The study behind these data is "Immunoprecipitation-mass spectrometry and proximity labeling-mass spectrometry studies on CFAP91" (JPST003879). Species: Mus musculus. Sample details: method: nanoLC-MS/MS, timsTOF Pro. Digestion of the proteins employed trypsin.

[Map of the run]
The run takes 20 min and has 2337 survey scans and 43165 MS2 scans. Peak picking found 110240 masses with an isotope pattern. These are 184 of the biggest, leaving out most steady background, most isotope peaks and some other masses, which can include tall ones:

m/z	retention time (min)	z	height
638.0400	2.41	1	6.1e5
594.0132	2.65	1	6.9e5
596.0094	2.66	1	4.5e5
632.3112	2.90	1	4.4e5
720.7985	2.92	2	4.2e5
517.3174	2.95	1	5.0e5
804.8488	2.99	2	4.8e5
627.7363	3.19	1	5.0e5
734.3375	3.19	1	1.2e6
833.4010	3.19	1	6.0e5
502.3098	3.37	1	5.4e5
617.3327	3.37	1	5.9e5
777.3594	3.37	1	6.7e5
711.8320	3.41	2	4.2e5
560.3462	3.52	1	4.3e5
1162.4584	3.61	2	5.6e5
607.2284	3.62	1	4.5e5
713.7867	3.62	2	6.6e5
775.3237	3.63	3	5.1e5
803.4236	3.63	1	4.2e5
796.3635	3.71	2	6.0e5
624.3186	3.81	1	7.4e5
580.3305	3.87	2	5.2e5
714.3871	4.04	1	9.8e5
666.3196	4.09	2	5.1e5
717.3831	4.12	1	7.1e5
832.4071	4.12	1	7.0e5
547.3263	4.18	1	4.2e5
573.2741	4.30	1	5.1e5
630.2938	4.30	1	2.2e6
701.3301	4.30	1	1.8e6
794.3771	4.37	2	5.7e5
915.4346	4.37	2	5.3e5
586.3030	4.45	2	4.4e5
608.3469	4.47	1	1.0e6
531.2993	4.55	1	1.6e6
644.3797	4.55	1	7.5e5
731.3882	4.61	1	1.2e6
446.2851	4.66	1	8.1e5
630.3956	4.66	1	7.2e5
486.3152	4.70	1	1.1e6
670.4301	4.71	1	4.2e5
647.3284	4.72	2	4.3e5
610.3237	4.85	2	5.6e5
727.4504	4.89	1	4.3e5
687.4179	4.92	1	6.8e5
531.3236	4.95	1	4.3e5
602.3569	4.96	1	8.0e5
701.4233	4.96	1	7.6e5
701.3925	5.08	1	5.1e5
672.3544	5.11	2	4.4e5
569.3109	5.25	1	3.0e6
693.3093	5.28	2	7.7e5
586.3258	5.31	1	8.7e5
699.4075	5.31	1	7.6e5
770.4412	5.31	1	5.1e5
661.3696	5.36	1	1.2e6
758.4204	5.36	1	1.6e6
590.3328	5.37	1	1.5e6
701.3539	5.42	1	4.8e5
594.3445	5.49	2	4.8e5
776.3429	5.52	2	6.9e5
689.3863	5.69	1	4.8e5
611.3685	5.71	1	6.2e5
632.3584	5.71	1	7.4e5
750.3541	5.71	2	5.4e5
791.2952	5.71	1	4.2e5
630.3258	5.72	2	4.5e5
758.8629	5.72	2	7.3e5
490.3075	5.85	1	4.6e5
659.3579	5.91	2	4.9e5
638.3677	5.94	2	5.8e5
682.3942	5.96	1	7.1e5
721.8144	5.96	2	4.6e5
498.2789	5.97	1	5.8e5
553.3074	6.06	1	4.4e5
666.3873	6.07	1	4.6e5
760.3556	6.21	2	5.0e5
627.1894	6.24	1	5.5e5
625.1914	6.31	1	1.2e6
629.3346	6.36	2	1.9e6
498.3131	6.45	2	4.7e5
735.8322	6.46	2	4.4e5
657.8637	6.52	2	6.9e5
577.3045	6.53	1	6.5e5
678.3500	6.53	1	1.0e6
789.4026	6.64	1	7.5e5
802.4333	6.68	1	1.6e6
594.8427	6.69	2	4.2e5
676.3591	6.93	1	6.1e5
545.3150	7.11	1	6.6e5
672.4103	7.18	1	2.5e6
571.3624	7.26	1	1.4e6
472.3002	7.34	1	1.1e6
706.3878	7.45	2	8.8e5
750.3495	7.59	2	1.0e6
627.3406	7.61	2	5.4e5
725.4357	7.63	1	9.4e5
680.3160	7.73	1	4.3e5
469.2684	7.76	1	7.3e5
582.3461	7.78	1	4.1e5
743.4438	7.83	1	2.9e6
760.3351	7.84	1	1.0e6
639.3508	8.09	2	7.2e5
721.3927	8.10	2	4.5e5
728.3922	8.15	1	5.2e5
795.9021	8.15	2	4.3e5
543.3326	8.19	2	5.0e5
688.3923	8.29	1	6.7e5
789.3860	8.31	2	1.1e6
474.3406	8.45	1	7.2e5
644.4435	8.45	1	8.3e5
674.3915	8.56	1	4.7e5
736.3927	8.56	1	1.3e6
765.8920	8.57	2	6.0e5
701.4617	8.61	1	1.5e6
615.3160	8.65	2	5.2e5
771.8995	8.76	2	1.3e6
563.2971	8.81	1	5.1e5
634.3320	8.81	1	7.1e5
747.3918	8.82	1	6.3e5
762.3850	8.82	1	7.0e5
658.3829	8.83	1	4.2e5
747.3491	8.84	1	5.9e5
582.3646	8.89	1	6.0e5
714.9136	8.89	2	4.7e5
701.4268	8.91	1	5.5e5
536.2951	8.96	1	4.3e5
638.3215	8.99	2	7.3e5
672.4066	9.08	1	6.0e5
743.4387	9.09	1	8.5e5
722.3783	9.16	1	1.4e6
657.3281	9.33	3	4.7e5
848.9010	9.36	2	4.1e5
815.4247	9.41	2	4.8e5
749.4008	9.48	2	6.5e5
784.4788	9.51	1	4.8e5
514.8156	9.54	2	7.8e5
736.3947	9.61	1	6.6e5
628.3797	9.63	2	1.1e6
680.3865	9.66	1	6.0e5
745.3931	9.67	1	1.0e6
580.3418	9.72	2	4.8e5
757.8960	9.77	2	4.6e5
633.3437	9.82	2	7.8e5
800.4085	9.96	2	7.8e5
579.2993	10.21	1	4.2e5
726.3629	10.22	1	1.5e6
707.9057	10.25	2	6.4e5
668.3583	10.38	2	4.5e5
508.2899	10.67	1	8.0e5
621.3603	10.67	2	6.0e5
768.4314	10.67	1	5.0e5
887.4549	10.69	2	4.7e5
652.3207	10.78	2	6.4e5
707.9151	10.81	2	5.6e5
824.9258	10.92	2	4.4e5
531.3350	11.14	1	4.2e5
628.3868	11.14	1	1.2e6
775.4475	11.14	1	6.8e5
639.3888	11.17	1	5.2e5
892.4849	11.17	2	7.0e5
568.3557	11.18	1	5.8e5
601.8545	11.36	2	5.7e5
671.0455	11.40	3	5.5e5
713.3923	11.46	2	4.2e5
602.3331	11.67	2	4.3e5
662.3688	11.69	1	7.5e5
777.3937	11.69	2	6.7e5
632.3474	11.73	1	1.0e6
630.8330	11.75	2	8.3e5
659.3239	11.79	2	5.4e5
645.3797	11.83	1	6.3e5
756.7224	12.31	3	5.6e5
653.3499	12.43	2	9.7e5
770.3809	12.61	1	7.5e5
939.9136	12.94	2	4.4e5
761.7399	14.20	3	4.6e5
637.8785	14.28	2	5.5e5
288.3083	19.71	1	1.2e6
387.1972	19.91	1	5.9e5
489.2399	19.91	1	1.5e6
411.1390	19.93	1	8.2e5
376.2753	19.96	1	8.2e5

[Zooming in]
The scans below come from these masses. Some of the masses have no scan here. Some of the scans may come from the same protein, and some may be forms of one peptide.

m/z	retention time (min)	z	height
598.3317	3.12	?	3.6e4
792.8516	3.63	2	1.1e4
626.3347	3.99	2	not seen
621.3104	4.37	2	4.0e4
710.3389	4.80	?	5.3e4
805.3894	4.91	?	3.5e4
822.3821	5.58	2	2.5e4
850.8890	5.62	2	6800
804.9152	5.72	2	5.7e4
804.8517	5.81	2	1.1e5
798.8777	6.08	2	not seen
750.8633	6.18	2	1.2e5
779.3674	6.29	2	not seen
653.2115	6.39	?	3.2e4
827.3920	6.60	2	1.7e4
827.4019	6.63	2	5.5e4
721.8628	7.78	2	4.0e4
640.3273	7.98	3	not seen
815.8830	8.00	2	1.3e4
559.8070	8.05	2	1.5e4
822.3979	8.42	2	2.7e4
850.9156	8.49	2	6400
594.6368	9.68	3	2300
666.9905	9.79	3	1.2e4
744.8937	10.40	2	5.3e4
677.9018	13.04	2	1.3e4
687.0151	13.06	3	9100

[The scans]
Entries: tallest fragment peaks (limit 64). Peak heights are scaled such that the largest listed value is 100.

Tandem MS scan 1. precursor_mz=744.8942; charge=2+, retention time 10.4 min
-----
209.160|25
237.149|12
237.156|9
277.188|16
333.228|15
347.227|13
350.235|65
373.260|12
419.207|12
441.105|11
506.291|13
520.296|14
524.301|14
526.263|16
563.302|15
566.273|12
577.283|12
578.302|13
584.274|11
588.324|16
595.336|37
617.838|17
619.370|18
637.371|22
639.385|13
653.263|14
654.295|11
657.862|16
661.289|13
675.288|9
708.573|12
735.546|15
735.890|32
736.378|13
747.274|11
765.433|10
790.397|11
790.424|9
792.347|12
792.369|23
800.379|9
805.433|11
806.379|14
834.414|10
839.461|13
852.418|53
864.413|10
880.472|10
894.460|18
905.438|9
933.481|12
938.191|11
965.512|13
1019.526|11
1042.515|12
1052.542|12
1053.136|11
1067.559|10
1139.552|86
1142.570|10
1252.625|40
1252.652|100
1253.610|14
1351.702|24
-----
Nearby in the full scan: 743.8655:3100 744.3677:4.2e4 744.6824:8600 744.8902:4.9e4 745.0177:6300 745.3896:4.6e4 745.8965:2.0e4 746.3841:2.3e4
Ranked matches:
#1 HVLSSLQEFTATR (99%)
Source protein: Centrosomal protein of 72 kDa (Cep72, Q9D3R3)
Annotation: y11 at 1252.652, y10 at 1139.552, y7 at 852.418, parent-H2O^2 at 735.890, y12 at 1351.702, b6 at 637.371, b8 at 894.460, parent-NH3^2 at 736.378, y8 at 965.512, y5-NH3 at 578.302, y9 at 1052.542, b7 at 765.433, b10 at 1142.570, y7-H2O at 834.414

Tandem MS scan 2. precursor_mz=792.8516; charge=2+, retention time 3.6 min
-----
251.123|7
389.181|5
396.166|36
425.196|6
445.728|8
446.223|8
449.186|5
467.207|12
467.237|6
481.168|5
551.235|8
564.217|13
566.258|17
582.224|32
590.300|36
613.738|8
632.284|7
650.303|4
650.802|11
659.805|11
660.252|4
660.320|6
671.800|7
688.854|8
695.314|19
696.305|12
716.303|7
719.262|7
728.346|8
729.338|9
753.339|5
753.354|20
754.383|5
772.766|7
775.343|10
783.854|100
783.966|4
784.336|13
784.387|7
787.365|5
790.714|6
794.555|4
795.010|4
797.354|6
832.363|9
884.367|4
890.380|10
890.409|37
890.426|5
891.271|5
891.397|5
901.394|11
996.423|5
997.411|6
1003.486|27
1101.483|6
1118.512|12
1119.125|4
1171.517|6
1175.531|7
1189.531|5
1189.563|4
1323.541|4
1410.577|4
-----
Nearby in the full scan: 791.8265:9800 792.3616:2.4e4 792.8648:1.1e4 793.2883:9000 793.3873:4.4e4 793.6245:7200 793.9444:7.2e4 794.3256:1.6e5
Ranked matches:
#1 EHEADLHYAQESR (99%)
Source protein: Centrosomal protein of 72 kDa (Cep72, Q9D3R3)
Annotation: parent-H2O^2 at 783.854, y7 at 890.409, y5 at 590.300, b5 at 582.224, y8 at 1003.486, y6 at 753.354, parent-NH3^2 at 784.336, y9 at 1118.512, y11-H2O^2 at 650.802, y11^2 at 659.805, b7 at 832.363, y12^2 at 728.346, y9-NH3 at 1101.483, b4-H2O at 449.186, b11 at 1323.541, y10 at 1189.563, b12 at 1410.577

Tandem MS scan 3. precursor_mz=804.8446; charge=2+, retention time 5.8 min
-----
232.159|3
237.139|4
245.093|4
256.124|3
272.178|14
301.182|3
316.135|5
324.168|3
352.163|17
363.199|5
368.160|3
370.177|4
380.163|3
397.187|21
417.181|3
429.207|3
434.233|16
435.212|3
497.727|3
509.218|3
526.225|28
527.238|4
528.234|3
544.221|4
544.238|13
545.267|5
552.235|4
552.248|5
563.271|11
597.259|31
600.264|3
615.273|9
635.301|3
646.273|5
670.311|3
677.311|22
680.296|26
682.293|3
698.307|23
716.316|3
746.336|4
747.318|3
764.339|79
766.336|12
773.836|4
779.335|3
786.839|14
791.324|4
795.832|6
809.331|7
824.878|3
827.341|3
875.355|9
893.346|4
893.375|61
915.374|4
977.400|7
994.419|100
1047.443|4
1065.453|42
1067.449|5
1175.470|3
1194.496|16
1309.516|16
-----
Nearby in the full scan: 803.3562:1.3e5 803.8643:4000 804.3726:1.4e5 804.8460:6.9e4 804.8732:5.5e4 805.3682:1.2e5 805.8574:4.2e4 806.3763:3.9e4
Ranked matches:
#1 REEEATSNPSM[+15.9949]ADR (90%)
Source protein: Zinc finger protein 646 (Zfp646, Q6NV66)
Annotation: y9 at 994.419, y8 at 893.375, y10 at 1065.453, b5-H2O at 597.259, b4-H2O at 526.225, b6-H2O at 698.307, b3-H2O at 397.187, y11 at 1194.496, b4 at 544.238, b5 at 615.273, y8-H2O at 875.355, y9-NH3 at 977.400, parent-H2O^2 at 795.832, y10-H2O at 1047.443, b6 at 716.316

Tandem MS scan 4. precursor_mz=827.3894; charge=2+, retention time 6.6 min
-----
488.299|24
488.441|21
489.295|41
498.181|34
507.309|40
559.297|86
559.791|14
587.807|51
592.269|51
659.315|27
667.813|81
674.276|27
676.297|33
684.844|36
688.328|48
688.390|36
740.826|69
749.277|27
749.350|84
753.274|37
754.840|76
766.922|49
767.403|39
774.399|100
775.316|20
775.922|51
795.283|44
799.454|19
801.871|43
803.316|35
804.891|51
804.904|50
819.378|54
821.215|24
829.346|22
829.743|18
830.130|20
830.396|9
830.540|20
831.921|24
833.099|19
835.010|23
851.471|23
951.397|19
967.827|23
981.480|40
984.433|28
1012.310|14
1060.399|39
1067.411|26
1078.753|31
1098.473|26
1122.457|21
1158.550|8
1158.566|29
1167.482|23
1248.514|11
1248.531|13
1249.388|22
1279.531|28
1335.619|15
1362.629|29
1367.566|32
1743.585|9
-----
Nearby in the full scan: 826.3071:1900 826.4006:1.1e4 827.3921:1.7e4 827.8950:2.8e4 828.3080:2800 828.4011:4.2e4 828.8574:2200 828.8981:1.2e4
Ranked matches:
#1 [+57.0215]-VYC[+57.0215]GHEYTVNNLK (80%)
#2 other (20%)
Source protein: Hydroxyacylglutathione hydrolase, mitochondrial (Hagh, Q99KB8), if the peptide is right
Annotation: y9^2 at 559.297, y12^2 at 749.350, y11^2 at 667.813, y12-NH3^2 at 740.826, y10^2 at 587.807, y6 at 688.390, b6 at 803.316, b5 at 674.276, y11-NH3^2 at 659.315, b8 at 1067.411, y7 at 851.471

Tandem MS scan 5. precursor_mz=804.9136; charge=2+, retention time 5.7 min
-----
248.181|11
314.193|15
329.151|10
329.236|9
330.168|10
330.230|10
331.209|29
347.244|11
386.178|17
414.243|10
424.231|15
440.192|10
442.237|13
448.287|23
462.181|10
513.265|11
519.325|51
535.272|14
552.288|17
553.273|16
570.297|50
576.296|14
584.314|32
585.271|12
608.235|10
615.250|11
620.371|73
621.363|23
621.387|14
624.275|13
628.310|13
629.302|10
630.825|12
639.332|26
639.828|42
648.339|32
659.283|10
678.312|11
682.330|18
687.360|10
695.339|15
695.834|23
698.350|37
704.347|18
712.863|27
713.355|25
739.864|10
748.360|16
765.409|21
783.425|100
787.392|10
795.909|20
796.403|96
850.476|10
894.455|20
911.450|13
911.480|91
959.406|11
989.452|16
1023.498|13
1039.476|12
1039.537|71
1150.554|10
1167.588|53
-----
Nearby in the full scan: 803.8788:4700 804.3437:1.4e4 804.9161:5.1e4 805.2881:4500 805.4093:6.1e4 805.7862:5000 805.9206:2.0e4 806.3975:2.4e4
Ranked matches:
#1 LAEQQQQYTATVTK (99%)
Source protein: Centrosomal protein of 72 kDa (Cep72, Q9D3R3)
Annotation: y7 at 783.425, parent-NH3^2 at 796.403, y8 at 911.480, y6 at 620.371, y9 at 1039.537, y10 at 1167.588, b5 at 570.297, y11-NH3^2 at 639.828, b6 at 698.350, y11^2 at 648.339, y10^2 at 584.314, y12^2 at 712.863, y11-H2O^2 at 639.332, y7-H2O at 765.409, parent-H2O^2 at 795.909, y8-NH3 at 894.455, y12-NH3^2 at 704.347, b5-H2O at 552.288, y13^2 at 748.360, b8 at 989.452, b4 at 442.237, y10-NH3 at 1150.554, y13-NH3^2 at 739.864

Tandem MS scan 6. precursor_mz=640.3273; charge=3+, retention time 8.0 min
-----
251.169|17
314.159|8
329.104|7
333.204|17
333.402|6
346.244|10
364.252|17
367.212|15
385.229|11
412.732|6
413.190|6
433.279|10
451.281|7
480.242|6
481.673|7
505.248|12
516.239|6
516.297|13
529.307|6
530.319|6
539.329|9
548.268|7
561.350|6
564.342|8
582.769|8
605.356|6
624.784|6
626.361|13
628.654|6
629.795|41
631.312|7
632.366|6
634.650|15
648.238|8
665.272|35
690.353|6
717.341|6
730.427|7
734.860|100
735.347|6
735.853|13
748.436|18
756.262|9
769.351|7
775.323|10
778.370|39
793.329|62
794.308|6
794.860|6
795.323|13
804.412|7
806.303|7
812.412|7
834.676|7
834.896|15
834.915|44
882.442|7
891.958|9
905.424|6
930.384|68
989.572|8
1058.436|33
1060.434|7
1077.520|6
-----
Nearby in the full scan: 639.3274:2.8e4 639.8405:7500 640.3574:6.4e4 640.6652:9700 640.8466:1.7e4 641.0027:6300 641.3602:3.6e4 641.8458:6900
Ranked matches:
#1 HLLSPLSIQHQC[+57.0215]GDSAR (99%)
Source protein: Centrosomal protein of 72 kDa (Cep72, Q9D3R3)
Annotation: y13^2 at 734.860, y8 at 930.384, y7 at 793.329, y15^2 at 834.915, y11^2 at 629.795, y14^2 at 778.370, y6 at 665.272, y9 at 1058.436, b7 at 748.436, parent-NH3^3 at 634.650, y7-H2O at 775.323, b9 at 989.572, y6-NH3 at 648.238, b7-H2O at 730.427, y16-H2O^2 at 882.442, y14-H2O^2 at 769.351, b5-H2O at 530.319

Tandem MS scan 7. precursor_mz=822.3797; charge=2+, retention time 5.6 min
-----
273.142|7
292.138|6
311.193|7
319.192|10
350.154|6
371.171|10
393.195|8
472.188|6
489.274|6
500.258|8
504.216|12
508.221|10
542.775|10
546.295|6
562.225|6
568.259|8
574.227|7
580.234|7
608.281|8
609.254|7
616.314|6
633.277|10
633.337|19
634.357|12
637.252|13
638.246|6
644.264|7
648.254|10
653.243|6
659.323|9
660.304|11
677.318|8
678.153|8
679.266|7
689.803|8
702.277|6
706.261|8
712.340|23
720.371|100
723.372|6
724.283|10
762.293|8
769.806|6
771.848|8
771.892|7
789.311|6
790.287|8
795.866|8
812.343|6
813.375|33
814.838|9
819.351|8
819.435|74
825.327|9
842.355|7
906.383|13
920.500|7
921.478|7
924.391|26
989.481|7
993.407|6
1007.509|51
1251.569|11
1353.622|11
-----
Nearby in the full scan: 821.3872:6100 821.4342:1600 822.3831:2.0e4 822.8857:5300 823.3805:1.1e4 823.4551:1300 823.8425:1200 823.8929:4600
Ranked matches:
#1 GYATDESTVSSVQGSR (99%)
Source protein: RNA-binding protein FXR1 (Fxr1, Q61584)
Annotation: y7 at 720.371, y8 at 819.435, y10 at 1007.509, parent-H2O^2 at 813.375, b9 at 924.391, y14^2 at 712.340, y6 at 633.337, b9-H2O at 906.383, b6 at 637.252, y12 at 1251.569, b7 at 724.283, b8 at 825.327, b7-H2O at 706.261, a6 at 609.254, b10-H2O at 993.407, y5 at 546.295, y6-NH3 at 616.314

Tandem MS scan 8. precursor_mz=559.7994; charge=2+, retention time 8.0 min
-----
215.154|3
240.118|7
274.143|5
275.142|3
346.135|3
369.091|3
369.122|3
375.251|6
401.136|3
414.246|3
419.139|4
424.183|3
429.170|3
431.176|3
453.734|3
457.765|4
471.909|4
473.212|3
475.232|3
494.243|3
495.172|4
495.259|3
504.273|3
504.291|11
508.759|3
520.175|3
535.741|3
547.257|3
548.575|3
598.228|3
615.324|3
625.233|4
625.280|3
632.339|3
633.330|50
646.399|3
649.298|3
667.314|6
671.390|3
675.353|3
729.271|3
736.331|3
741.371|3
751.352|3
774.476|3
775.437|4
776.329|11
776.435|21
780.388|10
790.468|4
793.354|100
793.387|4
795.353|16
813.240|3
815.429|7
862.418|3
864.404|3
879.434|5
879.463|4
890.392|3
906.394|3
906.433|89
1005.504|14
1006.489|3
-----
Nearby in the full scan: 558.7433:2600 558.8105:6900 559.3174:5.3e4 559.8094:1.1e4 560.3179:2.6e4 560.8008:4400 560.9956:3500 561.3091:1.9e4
Ranked matches:
#1 LVLC[+57.0215]EETVR (99%)
Source protein: Centrosomal protein of 72 kDa (Cep72, Q9D3R3)
Annotation: y6 at 793.354, y7 at 906.433, y5 at 633.330, y8 at 1005.504, y6-NH3 at 776.329, internal C[+57.0215]EET at 520.175, b5 at 615.324, y8-H2O^2 at 494.243, y4 at 504.273

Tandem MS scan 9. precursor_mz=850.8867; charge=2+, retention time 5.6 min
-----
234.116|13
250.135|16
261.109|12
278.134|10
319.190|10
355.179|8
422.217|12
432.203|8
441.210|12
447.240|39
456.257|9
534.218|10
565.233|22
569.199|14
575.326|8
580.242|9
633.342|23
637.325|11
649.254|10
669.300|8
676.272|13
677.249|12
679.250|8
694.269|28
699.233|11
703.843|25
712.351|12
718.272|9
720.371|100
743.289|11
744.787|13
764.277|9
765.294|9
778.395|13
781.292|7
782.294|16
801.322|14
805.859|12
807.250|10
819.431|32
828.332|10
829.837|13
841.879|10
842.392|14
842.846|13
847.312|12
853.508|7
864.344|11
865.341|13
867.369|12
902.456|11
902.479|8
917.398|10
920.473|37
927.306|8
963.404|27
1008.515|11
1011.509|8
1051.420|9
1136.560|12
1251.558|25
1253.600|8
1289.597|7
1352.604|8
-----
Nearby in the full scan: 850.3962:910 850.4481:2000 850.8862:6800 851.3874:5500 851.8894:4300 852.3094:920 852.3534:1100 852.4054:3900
Relative to scan 7, this peptide measures about 57.01 Da heavier. The peaks in common include that scan's y6, y7, y8 and y12. Moved by the same mass: scan 7's b6 to 694.269, b7 to 781.292.
Ranked matches:
#1 [+57.0215]-GYATDESTVSSVQGSR (55%)
#2 GYATD[+57.0215]ESTVSSVQGSR (10%)
#3 other (35%)
Source protein: RNA-binding protein FXR1 (Fxr1, Q61584), if the peptide is right
Annotation (best match): y7 at 720.371, y9 at 920.473, y8 at 819.431, b6 at 694.269, b9-H2O at 963.404, y12 at 1251.558, y6 at 633.342, b5 at 565.233, parent-NH3^2 at 842.392, y11 at 1136.560, b8-H2O at 864.344, parent-H2O^2 at 841.879, y9-H2O at 902.479, y13 at 1352.604, b7 at 781.292

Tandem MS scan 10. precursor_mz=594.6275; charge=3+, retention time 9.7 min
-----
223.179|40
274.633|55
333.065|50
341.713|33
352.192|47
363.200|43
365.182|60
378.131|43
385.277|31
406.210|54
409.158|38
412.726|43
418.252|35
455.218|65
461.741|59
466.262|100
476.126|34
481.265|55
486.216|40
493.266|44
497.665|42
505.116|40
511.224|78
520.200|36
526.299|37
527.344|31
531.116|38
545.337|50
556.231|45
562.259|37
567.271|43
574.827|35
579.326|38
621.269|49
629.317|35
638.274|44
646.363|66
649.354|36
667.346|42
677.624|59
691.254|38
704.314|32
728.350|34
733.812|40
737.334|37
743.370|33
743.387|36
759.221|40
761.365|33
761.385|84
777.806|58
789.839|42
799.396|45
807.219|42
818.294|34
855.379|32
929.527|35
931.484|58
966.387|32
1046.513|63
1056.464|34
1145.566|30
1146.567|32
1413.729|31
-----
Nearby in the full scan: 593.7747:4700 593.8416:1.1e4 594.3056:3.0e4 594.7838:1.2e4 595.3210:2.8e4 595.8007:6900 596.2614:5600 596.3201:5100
Ranked matches:
#1 [+57.0215]-HEWQVNGLDDIKDR (15%)
#2 H[+57.0215]EWQVNGLDDIKDR (15%)
#3 HE[+57.0215]WQVNGLDDIKDR (5%)
#4 other (65%)
Source protein: Cofilin-2 (Cfl2, P45591), if the peptide is right
Annotation (best match): y6 at 761.385, y5 at 646.363, y8 at 931.484, b4 at 638.274, b5 at 737.334, y5-NH3 at 629.317, y6-H2O at 743.370

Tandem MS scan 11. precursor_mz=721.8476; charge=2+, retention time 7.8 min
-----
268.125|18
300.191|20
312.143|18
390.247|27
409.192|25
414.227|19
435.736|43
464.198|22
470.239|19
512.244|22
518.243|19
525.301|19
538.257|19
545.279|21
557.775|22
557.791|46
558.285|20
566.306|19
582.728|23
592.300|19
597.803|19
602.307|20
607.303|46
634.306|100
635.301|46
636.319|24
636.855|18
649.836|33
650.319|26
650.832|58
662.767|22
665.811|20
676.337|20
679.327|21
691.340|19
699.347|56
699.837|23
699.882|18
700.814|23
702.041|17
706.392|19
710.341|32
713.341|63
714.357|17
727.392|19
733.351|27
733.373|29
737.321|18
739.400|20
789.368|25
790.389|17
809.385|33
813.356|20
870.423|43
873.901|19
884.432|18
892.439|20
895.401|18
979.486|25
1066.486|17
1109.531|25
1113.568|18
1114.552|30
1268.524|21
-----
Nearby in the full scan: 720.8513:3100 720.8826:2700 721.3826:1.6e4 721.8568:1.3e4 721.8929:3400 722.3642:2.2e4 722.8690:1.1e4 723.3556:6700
Ranked matches: not identified

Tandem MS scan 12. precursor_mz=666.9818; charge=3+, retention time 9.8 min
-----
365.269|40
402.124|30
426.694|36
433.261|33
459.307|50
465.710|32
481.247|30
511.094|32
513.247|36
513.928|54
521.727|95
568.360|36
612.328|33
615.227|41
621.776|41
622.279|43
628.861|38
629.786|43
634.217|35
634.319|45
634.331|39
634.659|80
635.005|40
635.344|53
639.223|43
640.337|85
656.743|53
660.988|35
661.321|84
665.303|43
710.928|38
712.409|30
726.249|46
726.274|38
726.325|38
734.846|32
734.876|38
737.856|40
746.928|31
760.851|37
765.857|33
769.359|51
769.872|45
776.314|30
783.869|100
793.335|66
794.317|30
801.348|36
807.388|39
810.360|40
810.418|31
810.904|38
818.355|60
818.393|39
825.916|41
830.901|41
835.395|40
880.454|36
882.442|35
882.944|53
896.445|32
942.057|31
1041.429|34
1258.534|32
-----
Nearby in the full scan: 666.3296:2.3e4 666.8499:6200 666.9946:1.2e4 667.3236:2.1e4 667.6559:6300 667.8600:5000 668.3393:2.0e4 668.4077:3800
Against scan 6, this peptide measures about 79.96 Da heavier. Shared peaks include scan 6's y7, y11^2 and y13^2. Shifted by that mass, divided by the ion's charge: that scan's y14^2 to 818.355.
Ranked matches:
#1 HLLS[+79.9663]PLSIQHQC[+57.0215]GDSAR (60%)
#2 other (40%)
Source protein: Centrosomal protein of 72 kDa (Cep72, Q9D3R3), if the peptide is right
Annotation: parent-H3PO4^3 M+1 at 634.659, y7 at 793.335, y14^2 at 818.355, y16-H3PO4^2 M+1 at 882.944, y14-H3PO4^2 at 769.359, parent-H3PO4^3 at 634.319, y11^2 at 629.786, y15-H3PO4^2 at 825.916, y13-NH3^2 at 726.325, parent-H2O^3 at 660.988, y16-H3PO4^2 at 882.442, y9-NH3 at 1041.429, b4-H3PO4 at 433.261, y11 at 1258.534, y13^2 at 734.846, y7-NH3 at 776.314

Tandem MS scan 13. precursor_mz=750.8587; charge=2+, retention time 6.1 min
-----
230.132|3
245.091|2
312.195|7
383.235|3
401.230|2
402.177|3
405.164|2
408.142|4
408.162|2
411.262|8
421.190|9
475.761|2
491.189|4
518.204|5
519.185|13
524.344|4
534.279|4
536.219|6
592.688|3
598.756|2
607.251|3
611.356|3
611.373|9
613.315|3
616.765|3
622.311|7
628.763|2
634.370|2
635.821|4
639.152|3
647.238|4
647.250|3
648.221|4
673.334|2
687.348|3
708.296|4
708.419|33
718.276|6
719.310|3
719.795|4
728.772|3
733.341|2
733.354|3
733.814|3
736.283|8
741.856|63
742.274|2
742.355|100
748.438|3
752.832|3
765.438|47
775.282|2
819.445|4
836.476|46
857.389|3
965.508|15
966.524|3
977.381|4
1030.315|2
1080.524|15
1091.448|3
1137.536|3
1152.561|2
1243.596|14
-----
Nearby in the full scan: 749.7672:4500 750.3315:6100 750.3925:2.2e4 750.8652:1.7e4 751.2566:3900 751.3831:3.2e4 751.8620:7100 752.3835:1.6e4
Ranked matches:
#1 QEYDEAGPSIVHR (99%)
Source protein: Actin, alpha cardiac muscle 1 (Actc1, P68033) (or a close relative)
Annotation: parent-NH3^2 at 742.355, parent-H2O^2 at 741.856, y7 at 765.438, y8 at 836.476, y6 at 708.419, y9 at 965.508, y10 at 1080.524, y11 at 1243.596, b6 at 736.283, y11^2 at 622.311, b6-H2O at 718.276, b9 at 977.381, y8-NH3 at 819.445, b5-NH3 at 648.221, b5-H2O at 647.238, internal EYD at 408.142, y5 at 611.356, b7-H2O at 775.282

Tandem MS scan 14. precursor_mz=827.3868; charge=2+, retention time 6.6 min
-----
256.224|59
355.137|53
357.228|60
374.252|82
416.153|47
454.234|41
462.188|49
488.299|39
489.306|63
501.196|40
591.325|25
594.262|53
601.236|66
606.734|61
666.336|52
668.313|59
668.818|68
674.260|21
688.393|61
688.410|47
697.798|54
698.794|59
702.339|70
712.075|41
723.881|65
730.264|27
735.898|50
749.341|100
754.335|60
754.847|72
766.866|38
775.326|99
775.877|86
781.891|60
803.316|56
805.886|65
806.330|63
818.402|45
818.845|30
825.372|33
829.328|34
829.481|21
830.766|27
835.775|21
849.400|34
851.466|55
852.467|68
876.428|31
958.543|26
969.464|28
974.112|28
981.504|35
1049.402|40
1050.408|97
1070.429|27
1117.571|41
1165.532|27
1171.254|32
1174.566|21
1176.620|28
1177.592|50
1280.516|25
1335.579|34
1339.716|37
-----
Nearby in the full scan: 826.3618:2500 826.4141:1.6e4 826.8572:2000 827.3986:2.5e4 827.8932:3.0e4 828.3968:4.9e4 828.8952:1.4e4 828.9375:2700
Ranked matches:
#1 [+57.0215]-VYC[+57.0215]GHEYTVNNLK (80%)
#2 other (20%)
Source protein: Hydroxyacylglutathione hydrolase, mitochondrial (Hagh, Q99KB8), if the peptide is right
Annotation: y12^2 at 749.341, y6 at 688.393, b12^2 at 754.335, b6 at 803.316, y7 at 851.466, b11^2 at 697.798, b3-H2O at 462.188, y9 at 1117.571, b8-H2O at 1049.402, b10 at 1280.516, y10 at 1174.566, b5 at 674.260

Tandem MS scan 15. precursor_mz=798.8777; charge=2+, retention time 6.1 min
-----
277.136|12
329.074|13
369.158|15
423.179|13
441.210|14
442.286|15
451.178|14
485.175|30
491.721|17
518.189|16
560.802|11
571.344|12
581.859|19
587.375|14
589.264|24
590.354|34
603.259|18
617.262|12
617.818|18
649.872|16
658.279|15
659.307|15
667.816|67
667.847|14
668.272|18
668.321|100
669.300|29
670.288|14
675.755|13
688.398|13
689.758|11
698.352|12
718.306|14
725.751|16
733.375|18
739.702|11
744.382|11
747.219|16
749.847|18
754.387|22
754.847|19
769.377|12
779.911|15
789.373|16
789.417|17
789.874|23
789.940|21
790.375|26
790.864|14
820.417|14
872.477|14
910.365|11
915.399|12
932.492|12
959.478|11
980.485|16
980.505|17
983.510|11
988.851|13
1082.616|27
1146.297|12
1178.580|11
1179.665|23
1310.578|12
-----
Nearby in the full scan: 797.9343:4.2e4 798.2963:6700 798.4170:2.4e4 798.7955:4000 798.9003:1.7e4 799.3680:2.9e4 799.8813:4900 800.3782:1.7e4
Ranked matches:
#1 VYC[+57.0215]GHEYTVNNLK (90%)
Source protein: Hydroxyacylglutathione hydrolase, mitochondrial (Hagh, Q99KB8)
Annotation: y11^2 M+1 at 668.321, y11^2 at 667.816, parent-NH3^2 at 790.375, parent-H2O^2 at 789.874, b10-H2O^2 at 603.259, y8 at 980.505, y11-NH3^2 at 659.307, y6 at 688.398

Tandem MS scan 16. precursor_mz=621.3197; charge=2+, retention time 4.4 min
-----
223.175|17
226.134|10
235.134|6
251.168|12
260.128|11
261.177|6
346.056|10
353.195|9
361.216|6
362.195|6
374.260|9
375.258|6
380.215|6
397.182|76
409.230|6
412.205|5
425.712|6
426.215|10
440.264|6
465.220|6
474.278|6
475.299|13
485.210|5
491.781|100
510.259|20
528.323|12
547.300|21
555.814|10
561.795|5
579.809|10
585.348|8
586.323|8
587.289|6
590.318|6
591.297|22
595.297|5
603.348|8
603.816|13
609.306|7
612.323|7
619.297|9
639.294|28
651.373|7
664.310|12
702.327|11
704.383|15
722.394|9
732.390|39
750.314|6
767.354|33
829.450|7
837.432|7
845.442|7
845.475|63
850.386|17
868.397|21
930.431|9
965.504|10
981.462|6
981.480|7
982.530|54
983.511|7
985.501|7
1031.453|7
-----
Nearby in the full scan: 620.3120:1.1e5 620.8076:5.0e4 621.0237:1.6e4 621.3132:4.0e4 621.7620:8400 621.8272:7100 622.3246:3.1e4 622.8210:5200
Ranked matches:
#1 MQHLEQTLNK (99%)
Source protein: Alpha-1-antitrypsin 1-2 (Serpina1b, P22599) (or a close relative)
Annotation: y7 at 845.475, y8 at 982.530, y6 at 732.390, b6 at 767.354, b5 at 639.294, b7 at 868.397, b7-H2O at 850.386, y8-NH3 at 965.504, y5-NH3 at 586.323, y5 at 603.348, parent-H2O^2 at 612.323, b8 at 981.480

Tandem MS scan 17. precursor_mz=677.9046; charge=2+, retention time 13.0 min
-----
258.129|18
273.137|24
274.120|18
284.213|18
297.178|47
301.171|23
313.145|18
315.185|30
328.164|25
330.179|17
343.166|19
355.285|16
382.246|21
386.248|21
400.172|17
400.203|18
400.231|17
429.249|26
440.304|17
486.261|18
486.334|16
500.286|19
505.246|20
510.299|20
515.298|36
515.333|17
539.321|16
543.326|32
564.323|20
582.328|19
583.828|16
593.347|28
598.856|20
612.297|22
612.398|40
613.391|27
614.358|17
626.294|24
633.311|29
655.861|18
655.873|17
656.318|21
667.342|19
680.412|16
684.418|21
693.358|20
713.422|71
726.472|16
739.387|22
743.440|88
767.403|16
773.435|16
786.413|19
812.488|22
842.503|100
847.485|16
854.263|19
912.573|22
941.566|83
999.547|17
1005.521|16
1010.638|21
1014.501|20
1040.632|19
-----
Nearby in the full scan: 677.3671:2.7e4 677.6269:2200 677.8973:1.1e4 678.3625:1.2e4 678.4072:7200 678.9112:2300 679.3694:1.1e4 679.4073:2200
Ranked matches:
#1 LGGSVVVSLEGKPL (90%)
Source protein: Cofilin-2 (Cfl2, P45591)
Annotation: y8 at 842.503, y7 at 743.440, y9 at 941.566, b9 at 812.488, y10 at 1040.632

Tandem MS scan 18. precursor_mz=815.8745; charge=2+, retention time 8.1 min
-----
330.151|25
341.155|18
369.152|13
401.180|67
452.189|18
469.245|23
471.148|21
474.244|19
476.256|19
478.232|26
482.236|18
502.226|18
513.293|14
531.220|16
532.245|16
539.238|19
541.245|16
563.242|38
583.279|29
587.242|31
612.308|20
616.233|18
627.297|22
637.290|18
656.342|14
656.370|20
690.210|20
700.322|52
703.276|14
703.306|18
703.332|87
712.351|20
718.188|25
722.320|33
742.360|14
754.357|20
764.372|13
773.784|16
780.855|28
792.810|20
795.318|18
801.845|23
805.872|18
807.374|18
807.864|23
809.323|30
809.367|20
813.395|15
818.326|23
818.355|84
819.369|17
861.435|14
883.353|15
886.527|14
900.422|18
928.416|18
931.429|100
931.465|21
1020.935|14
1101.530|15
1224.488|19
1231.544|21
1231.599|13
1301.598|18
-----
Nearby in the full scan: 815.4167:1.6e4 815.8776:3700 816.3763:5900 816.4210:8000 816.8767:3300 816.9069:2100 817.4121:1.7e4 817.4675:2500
Ranked matches:
#1 AEEAEGILDPQDSEK (90%)
Source protein: B box and SPRY domain-containing protein (Bspry, Q80YW5)
Annotation: y8 at 931.429, y6 at 703.332, y7 at 818.355, b7 at 700.322, b6 at 587.242, y12 at 1301.598, b9 at 928.416, parent-NH3^2 at 807.374, a9 at 900.422, y10 at 1101.530, b8 at 813.395

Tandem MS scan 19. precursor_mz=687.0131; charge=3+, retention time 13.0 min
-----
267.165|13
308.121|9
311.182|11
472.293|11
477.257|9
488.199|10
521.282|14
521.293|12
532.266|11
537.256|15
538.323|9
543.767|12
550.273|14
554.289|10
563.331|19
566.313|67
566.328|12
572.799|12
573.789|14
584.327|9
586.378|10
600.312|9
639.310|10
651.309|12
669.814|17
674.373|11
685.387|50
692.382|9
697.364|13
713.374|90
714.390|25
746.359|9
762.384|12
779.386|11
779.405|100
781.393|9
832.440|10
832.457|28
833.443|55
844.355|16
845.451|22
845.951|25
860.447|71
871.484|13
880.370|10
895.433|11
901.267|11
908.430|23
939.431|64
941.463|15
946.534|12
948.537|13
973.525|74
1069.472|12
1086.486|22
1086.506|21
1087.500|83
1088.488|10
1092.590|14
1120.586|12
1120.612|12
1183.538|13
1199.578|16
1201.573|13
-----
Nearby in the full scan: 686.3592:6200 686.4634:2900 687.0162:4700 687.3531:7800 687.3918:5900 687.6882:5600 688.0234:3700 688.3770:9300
Ranked matches:
#1 [+57.0215]-RPPSAFFLFC[+57.0215]SEYRPK (65%)
#2 other (35%)
Source protein: High mobility group protein B1 (Hmgb1, P63158), if the peptide is right
Annotation: y6 at 779.405, b6 at 713.374, b8 at 973.525, b7 at 860.447, b5 at 566.313, y7 at 939.431, b14^2 at 908.430, y8 at 1086.506, y4 at 563.331, y9 at 1199.578, b9 at 1120.586, y8-NH3 at 1069.472, y6-NH3 at 762.384, y5-H2O at 674.373, b2 at 311.182, b4-H2O at 477.257, y5 at 692.382

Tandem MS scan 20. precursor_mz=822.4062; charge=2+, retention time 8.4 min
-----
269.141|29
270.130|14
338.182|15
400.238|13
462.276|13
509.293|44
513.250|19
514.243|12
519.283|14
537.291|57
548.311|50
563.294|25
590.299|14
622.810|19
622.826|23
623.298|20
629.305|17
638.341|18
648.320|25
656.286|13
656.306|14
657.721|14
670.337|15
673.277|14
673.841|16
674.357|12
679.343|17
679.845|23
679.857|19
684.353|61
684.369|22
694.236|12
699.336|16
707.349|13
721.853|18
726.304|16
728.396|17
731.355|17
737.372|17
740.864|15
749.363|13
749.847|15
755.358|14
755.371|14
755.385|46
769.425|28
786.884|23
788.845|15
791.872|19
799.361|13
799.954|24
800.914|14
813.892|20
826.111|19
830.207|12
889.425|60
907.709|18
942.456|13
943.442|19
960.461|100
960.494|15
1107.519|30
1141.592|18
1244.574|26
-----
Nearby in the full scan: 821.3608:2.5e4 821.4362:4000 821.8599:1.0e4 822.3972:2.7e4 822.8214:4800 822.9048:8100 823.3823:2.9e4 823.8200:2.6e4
Ranked matches:
#1 ASQLHFAPEDSLNSK (99%)
Source protein: Centrosomal protein of 72 kDa (Cep72, Q9D3R3)
Annotation: y9 at 960.461, b6 at 684.353, y8 at 889.425, y5 at 548.311, b7 at 755.385, y10 at 1107.519, y11 at 1244.574, y12^2 M+1 at 679.845, y14^2 at 786.884, parent-NH3^2 at 813.892, y11^2 at 622.810, y9-NH3 at 943.442, b7-H2O at 737.372, y12^2 at 679.343, y12-H2O^2 at 670.337, internal PEDSLN at 656.286, y9-H2O at 942.456, b14^2 at 749.363

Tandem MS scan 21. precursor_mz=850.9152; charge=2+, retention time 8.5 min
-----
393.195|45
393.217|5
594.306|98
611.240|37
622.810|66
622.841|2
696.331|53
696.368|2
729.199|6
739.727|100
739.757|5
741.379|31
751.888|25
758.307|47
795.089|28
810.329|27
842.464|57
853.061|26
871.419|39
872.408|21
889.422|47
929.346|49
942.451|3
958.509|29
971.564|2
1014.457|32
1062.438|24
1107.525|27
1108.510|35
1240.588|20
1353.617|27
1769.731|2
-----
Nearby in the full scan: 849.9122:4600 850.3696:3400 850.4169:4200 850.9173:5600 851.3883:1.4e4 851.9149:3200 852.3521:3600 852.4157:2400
Ranked matches:
#1 [+57.0215]-ASQLHFAPEDSLNSK (25%)
#2 other (75%)
Source protein: Centrosomal protein of 72 kDa (Cep72, Q9D3R3), if the peptide is right
Annotation: b5 at 594.306, y11^2 at 622.810, y8 at 889.422, y8-H2O at 871.419, b6 at 741.379, y10 at 1107.525, b12 at 1353.617, y8-NH3 at 872.408, y9-H2O at 942.451

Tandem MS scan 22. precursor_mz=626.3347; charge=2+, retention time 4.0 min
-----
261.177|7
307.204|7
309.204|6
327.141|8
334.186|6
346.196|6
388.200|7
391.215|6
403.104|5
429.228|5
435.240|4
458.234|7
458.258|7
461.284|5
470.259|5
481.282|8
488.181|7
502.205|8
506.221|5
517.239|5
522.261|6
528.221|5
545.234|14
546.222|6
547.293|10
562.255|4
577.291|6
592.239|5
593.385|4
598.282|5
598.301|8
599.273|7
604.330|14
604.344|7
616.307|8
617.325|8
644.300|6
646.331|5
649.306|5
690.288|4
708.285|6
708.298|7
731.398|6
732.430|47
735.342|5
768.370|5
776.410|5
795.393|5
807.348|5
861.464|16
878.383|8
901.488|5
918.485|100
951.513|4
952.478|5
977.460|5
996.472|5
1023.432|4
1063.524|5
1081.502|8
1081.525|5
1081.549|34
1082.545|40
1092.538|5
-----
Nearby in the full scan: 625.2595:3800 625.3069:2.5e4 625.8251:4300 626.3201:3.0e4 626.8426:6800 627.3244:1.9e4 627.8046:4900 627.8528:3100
Ranked matches:
#1 [+57.0215]-IYGESAEAVKK (85%)
#2 other (15%)
Source protein: RNA-binding protein FXR1 (Fxr1, Q61584)
Annotation: y9 at 918.485, y7 at 732.430, y10 M+1 at 1082.545, y10 at 1081.549, y8 at 861.464, b8 at 878.383, parent-H2O^2 at 617.325, b7 at 807.348, b9 at 977.460

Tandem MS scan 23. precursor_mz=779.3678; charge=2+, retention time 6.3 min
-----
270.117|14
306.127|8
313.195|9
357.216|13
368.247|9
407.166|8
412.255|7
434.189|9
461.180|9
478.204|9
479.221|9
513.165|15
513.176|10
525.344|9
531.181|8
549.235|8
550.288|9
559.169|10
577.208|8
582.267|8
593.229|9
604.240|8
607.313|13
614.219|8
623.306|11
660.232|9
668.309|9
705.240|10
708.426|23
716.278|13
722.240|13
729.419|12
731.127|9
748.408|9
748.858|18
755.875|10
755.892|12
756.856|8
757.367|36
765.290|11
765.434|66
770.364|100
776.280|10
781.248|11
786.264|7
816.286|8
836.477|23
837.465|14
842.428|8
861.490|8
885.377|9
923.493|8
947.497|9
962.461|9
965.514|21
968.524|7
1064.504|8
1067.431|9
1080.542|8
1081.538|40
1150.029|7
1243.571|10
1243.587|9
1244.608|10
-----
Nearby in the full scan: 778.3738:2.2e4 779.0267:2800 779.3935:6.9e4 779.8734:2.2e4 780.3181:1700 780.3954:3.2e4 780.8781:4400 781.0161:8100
Compared with scan 13, the neutral mass is about 57.02 Da heavier. Recurring here: scan 13's y6, y7, y8, y9, y10 and y11.
Ranked matches:
#1 [+57.0215]-QEYDEAGPSIVHR (60%)
#2 QE[+57.0215]YDEAGPSIVHR (10%)
#3 other (30%)
Source protein: Actin, alpha cardiac muscle 1 (Actc1, P68033) (or a close relative), if the peptide is right
Annotation (best match): parent-H2O^2 at 770.364, y7 at 765.434, y8 at 836.477, y6 at 708.426, y9 at 965.514, b6-NH3 at 776.280, b5-NH3 at 705.240, b4 at 593.229, y11 at 1243.587, y9-H2O at 947.497, y7-NH3 at 748.408, y10 at 1080.542

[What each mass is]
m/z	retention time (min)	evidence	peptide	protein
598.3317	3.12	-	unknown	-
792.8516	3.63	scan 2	EHEADLHYAQESR	Cep72
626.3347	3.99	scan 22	[+57.0215]-IYGESAEAVKK	Fxr1
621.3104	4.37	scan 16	MQHLEQTLNK	Serpina1b (or a close relative)
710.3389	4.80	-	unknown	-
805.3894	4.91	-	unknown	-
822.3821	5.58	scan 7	GYATDESTVSSVQGSR	Fxr1
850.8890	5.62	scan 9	[+57.0215]-GYATDESTVSSVQGSR (uncertain)	Fxr1, if the peptide is right
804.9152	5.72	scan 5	LAEQQQQYTATVTK	Cep72
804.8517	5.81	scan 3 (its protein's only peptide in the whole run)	REEEATSNPSM[+15.9949]ADR	Zfp646 (rests on one peptide)
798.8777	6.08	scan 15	VYC[+57.0215]GHEYTVNNLK	Hagh
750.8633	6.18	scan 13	QEYDEAGPSIVHR	Actc1 (or a close relative)
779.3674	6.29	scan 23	[+57.0215]-QEYDEAGPSIVHR (uncertain)	Actc1 (or a close relative), if the peptide is right
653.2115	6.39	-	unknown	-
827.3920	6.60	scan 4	[+57.0215]-VYC[+57.0215]GHEYTVNNLK (uncertain)	Hagh, if the peptide is right
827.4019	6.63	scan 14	[+57.0215]-VYC[+57.0215]GHEYTVNNLK (uncertain)	Hagh, if the peptide is right
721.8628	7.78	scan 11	unknown	-
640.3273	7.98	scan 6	HLLSPLSIQHQC[+57.0215]GDSAR	Cep72
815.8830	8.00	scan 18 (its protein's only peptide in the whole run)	AEEAEGILDPQDSEK	Bspry (rests on one peptide)
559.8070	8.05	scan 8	LVLC[+57.0215]EETVR	Cep72
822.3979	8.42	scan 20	ASQLHFAPEDSLNSK	Cep72
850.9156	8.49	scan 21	[+57.0215]-ASQLHFAPEDSLNSK (only a guess)	Cep72, if the peptide is right
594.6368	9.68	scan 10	[+57.0215]-HEWQVNGLDDIKDR (only a guess)	Cfl2, if the peptide is right
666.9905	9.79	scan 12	HLLS[+79.9663]PLSIQHQC[+57.0215]GDSAR (uncertain)	Cep72, if the peptide is right
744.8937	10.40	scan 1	HVLSSLQEFTATR	Cep72
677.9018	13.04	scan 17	LGGSVVVSLEGKPL	Cfl2
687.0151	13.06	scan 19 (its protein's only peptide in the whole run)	[+57.0215]-RPPSAFFLFC[+57.0215]SEYRPK (uncertain)	Hmgb1, if the peptide is right (rests on one peptide)

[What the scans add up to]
- Scans 1, 2, 5, 6, 8 and 20: 6 peptides of Centrosomal protein of 72 kDa (Cep72, Q9D3R3). These scans cover residues 7-15, 145-159, 220-249, 451-463 and 487-500 of its 646 residues. Scans 12 and 21 may belong here too.
- Scans 7 and 22: 2 peptides of RNA-binding protein FXR1 (Fxr1, Q61584). These scans cover residues 264-274 and 395-410 of its 677 residues. Scan 9 may belong here too.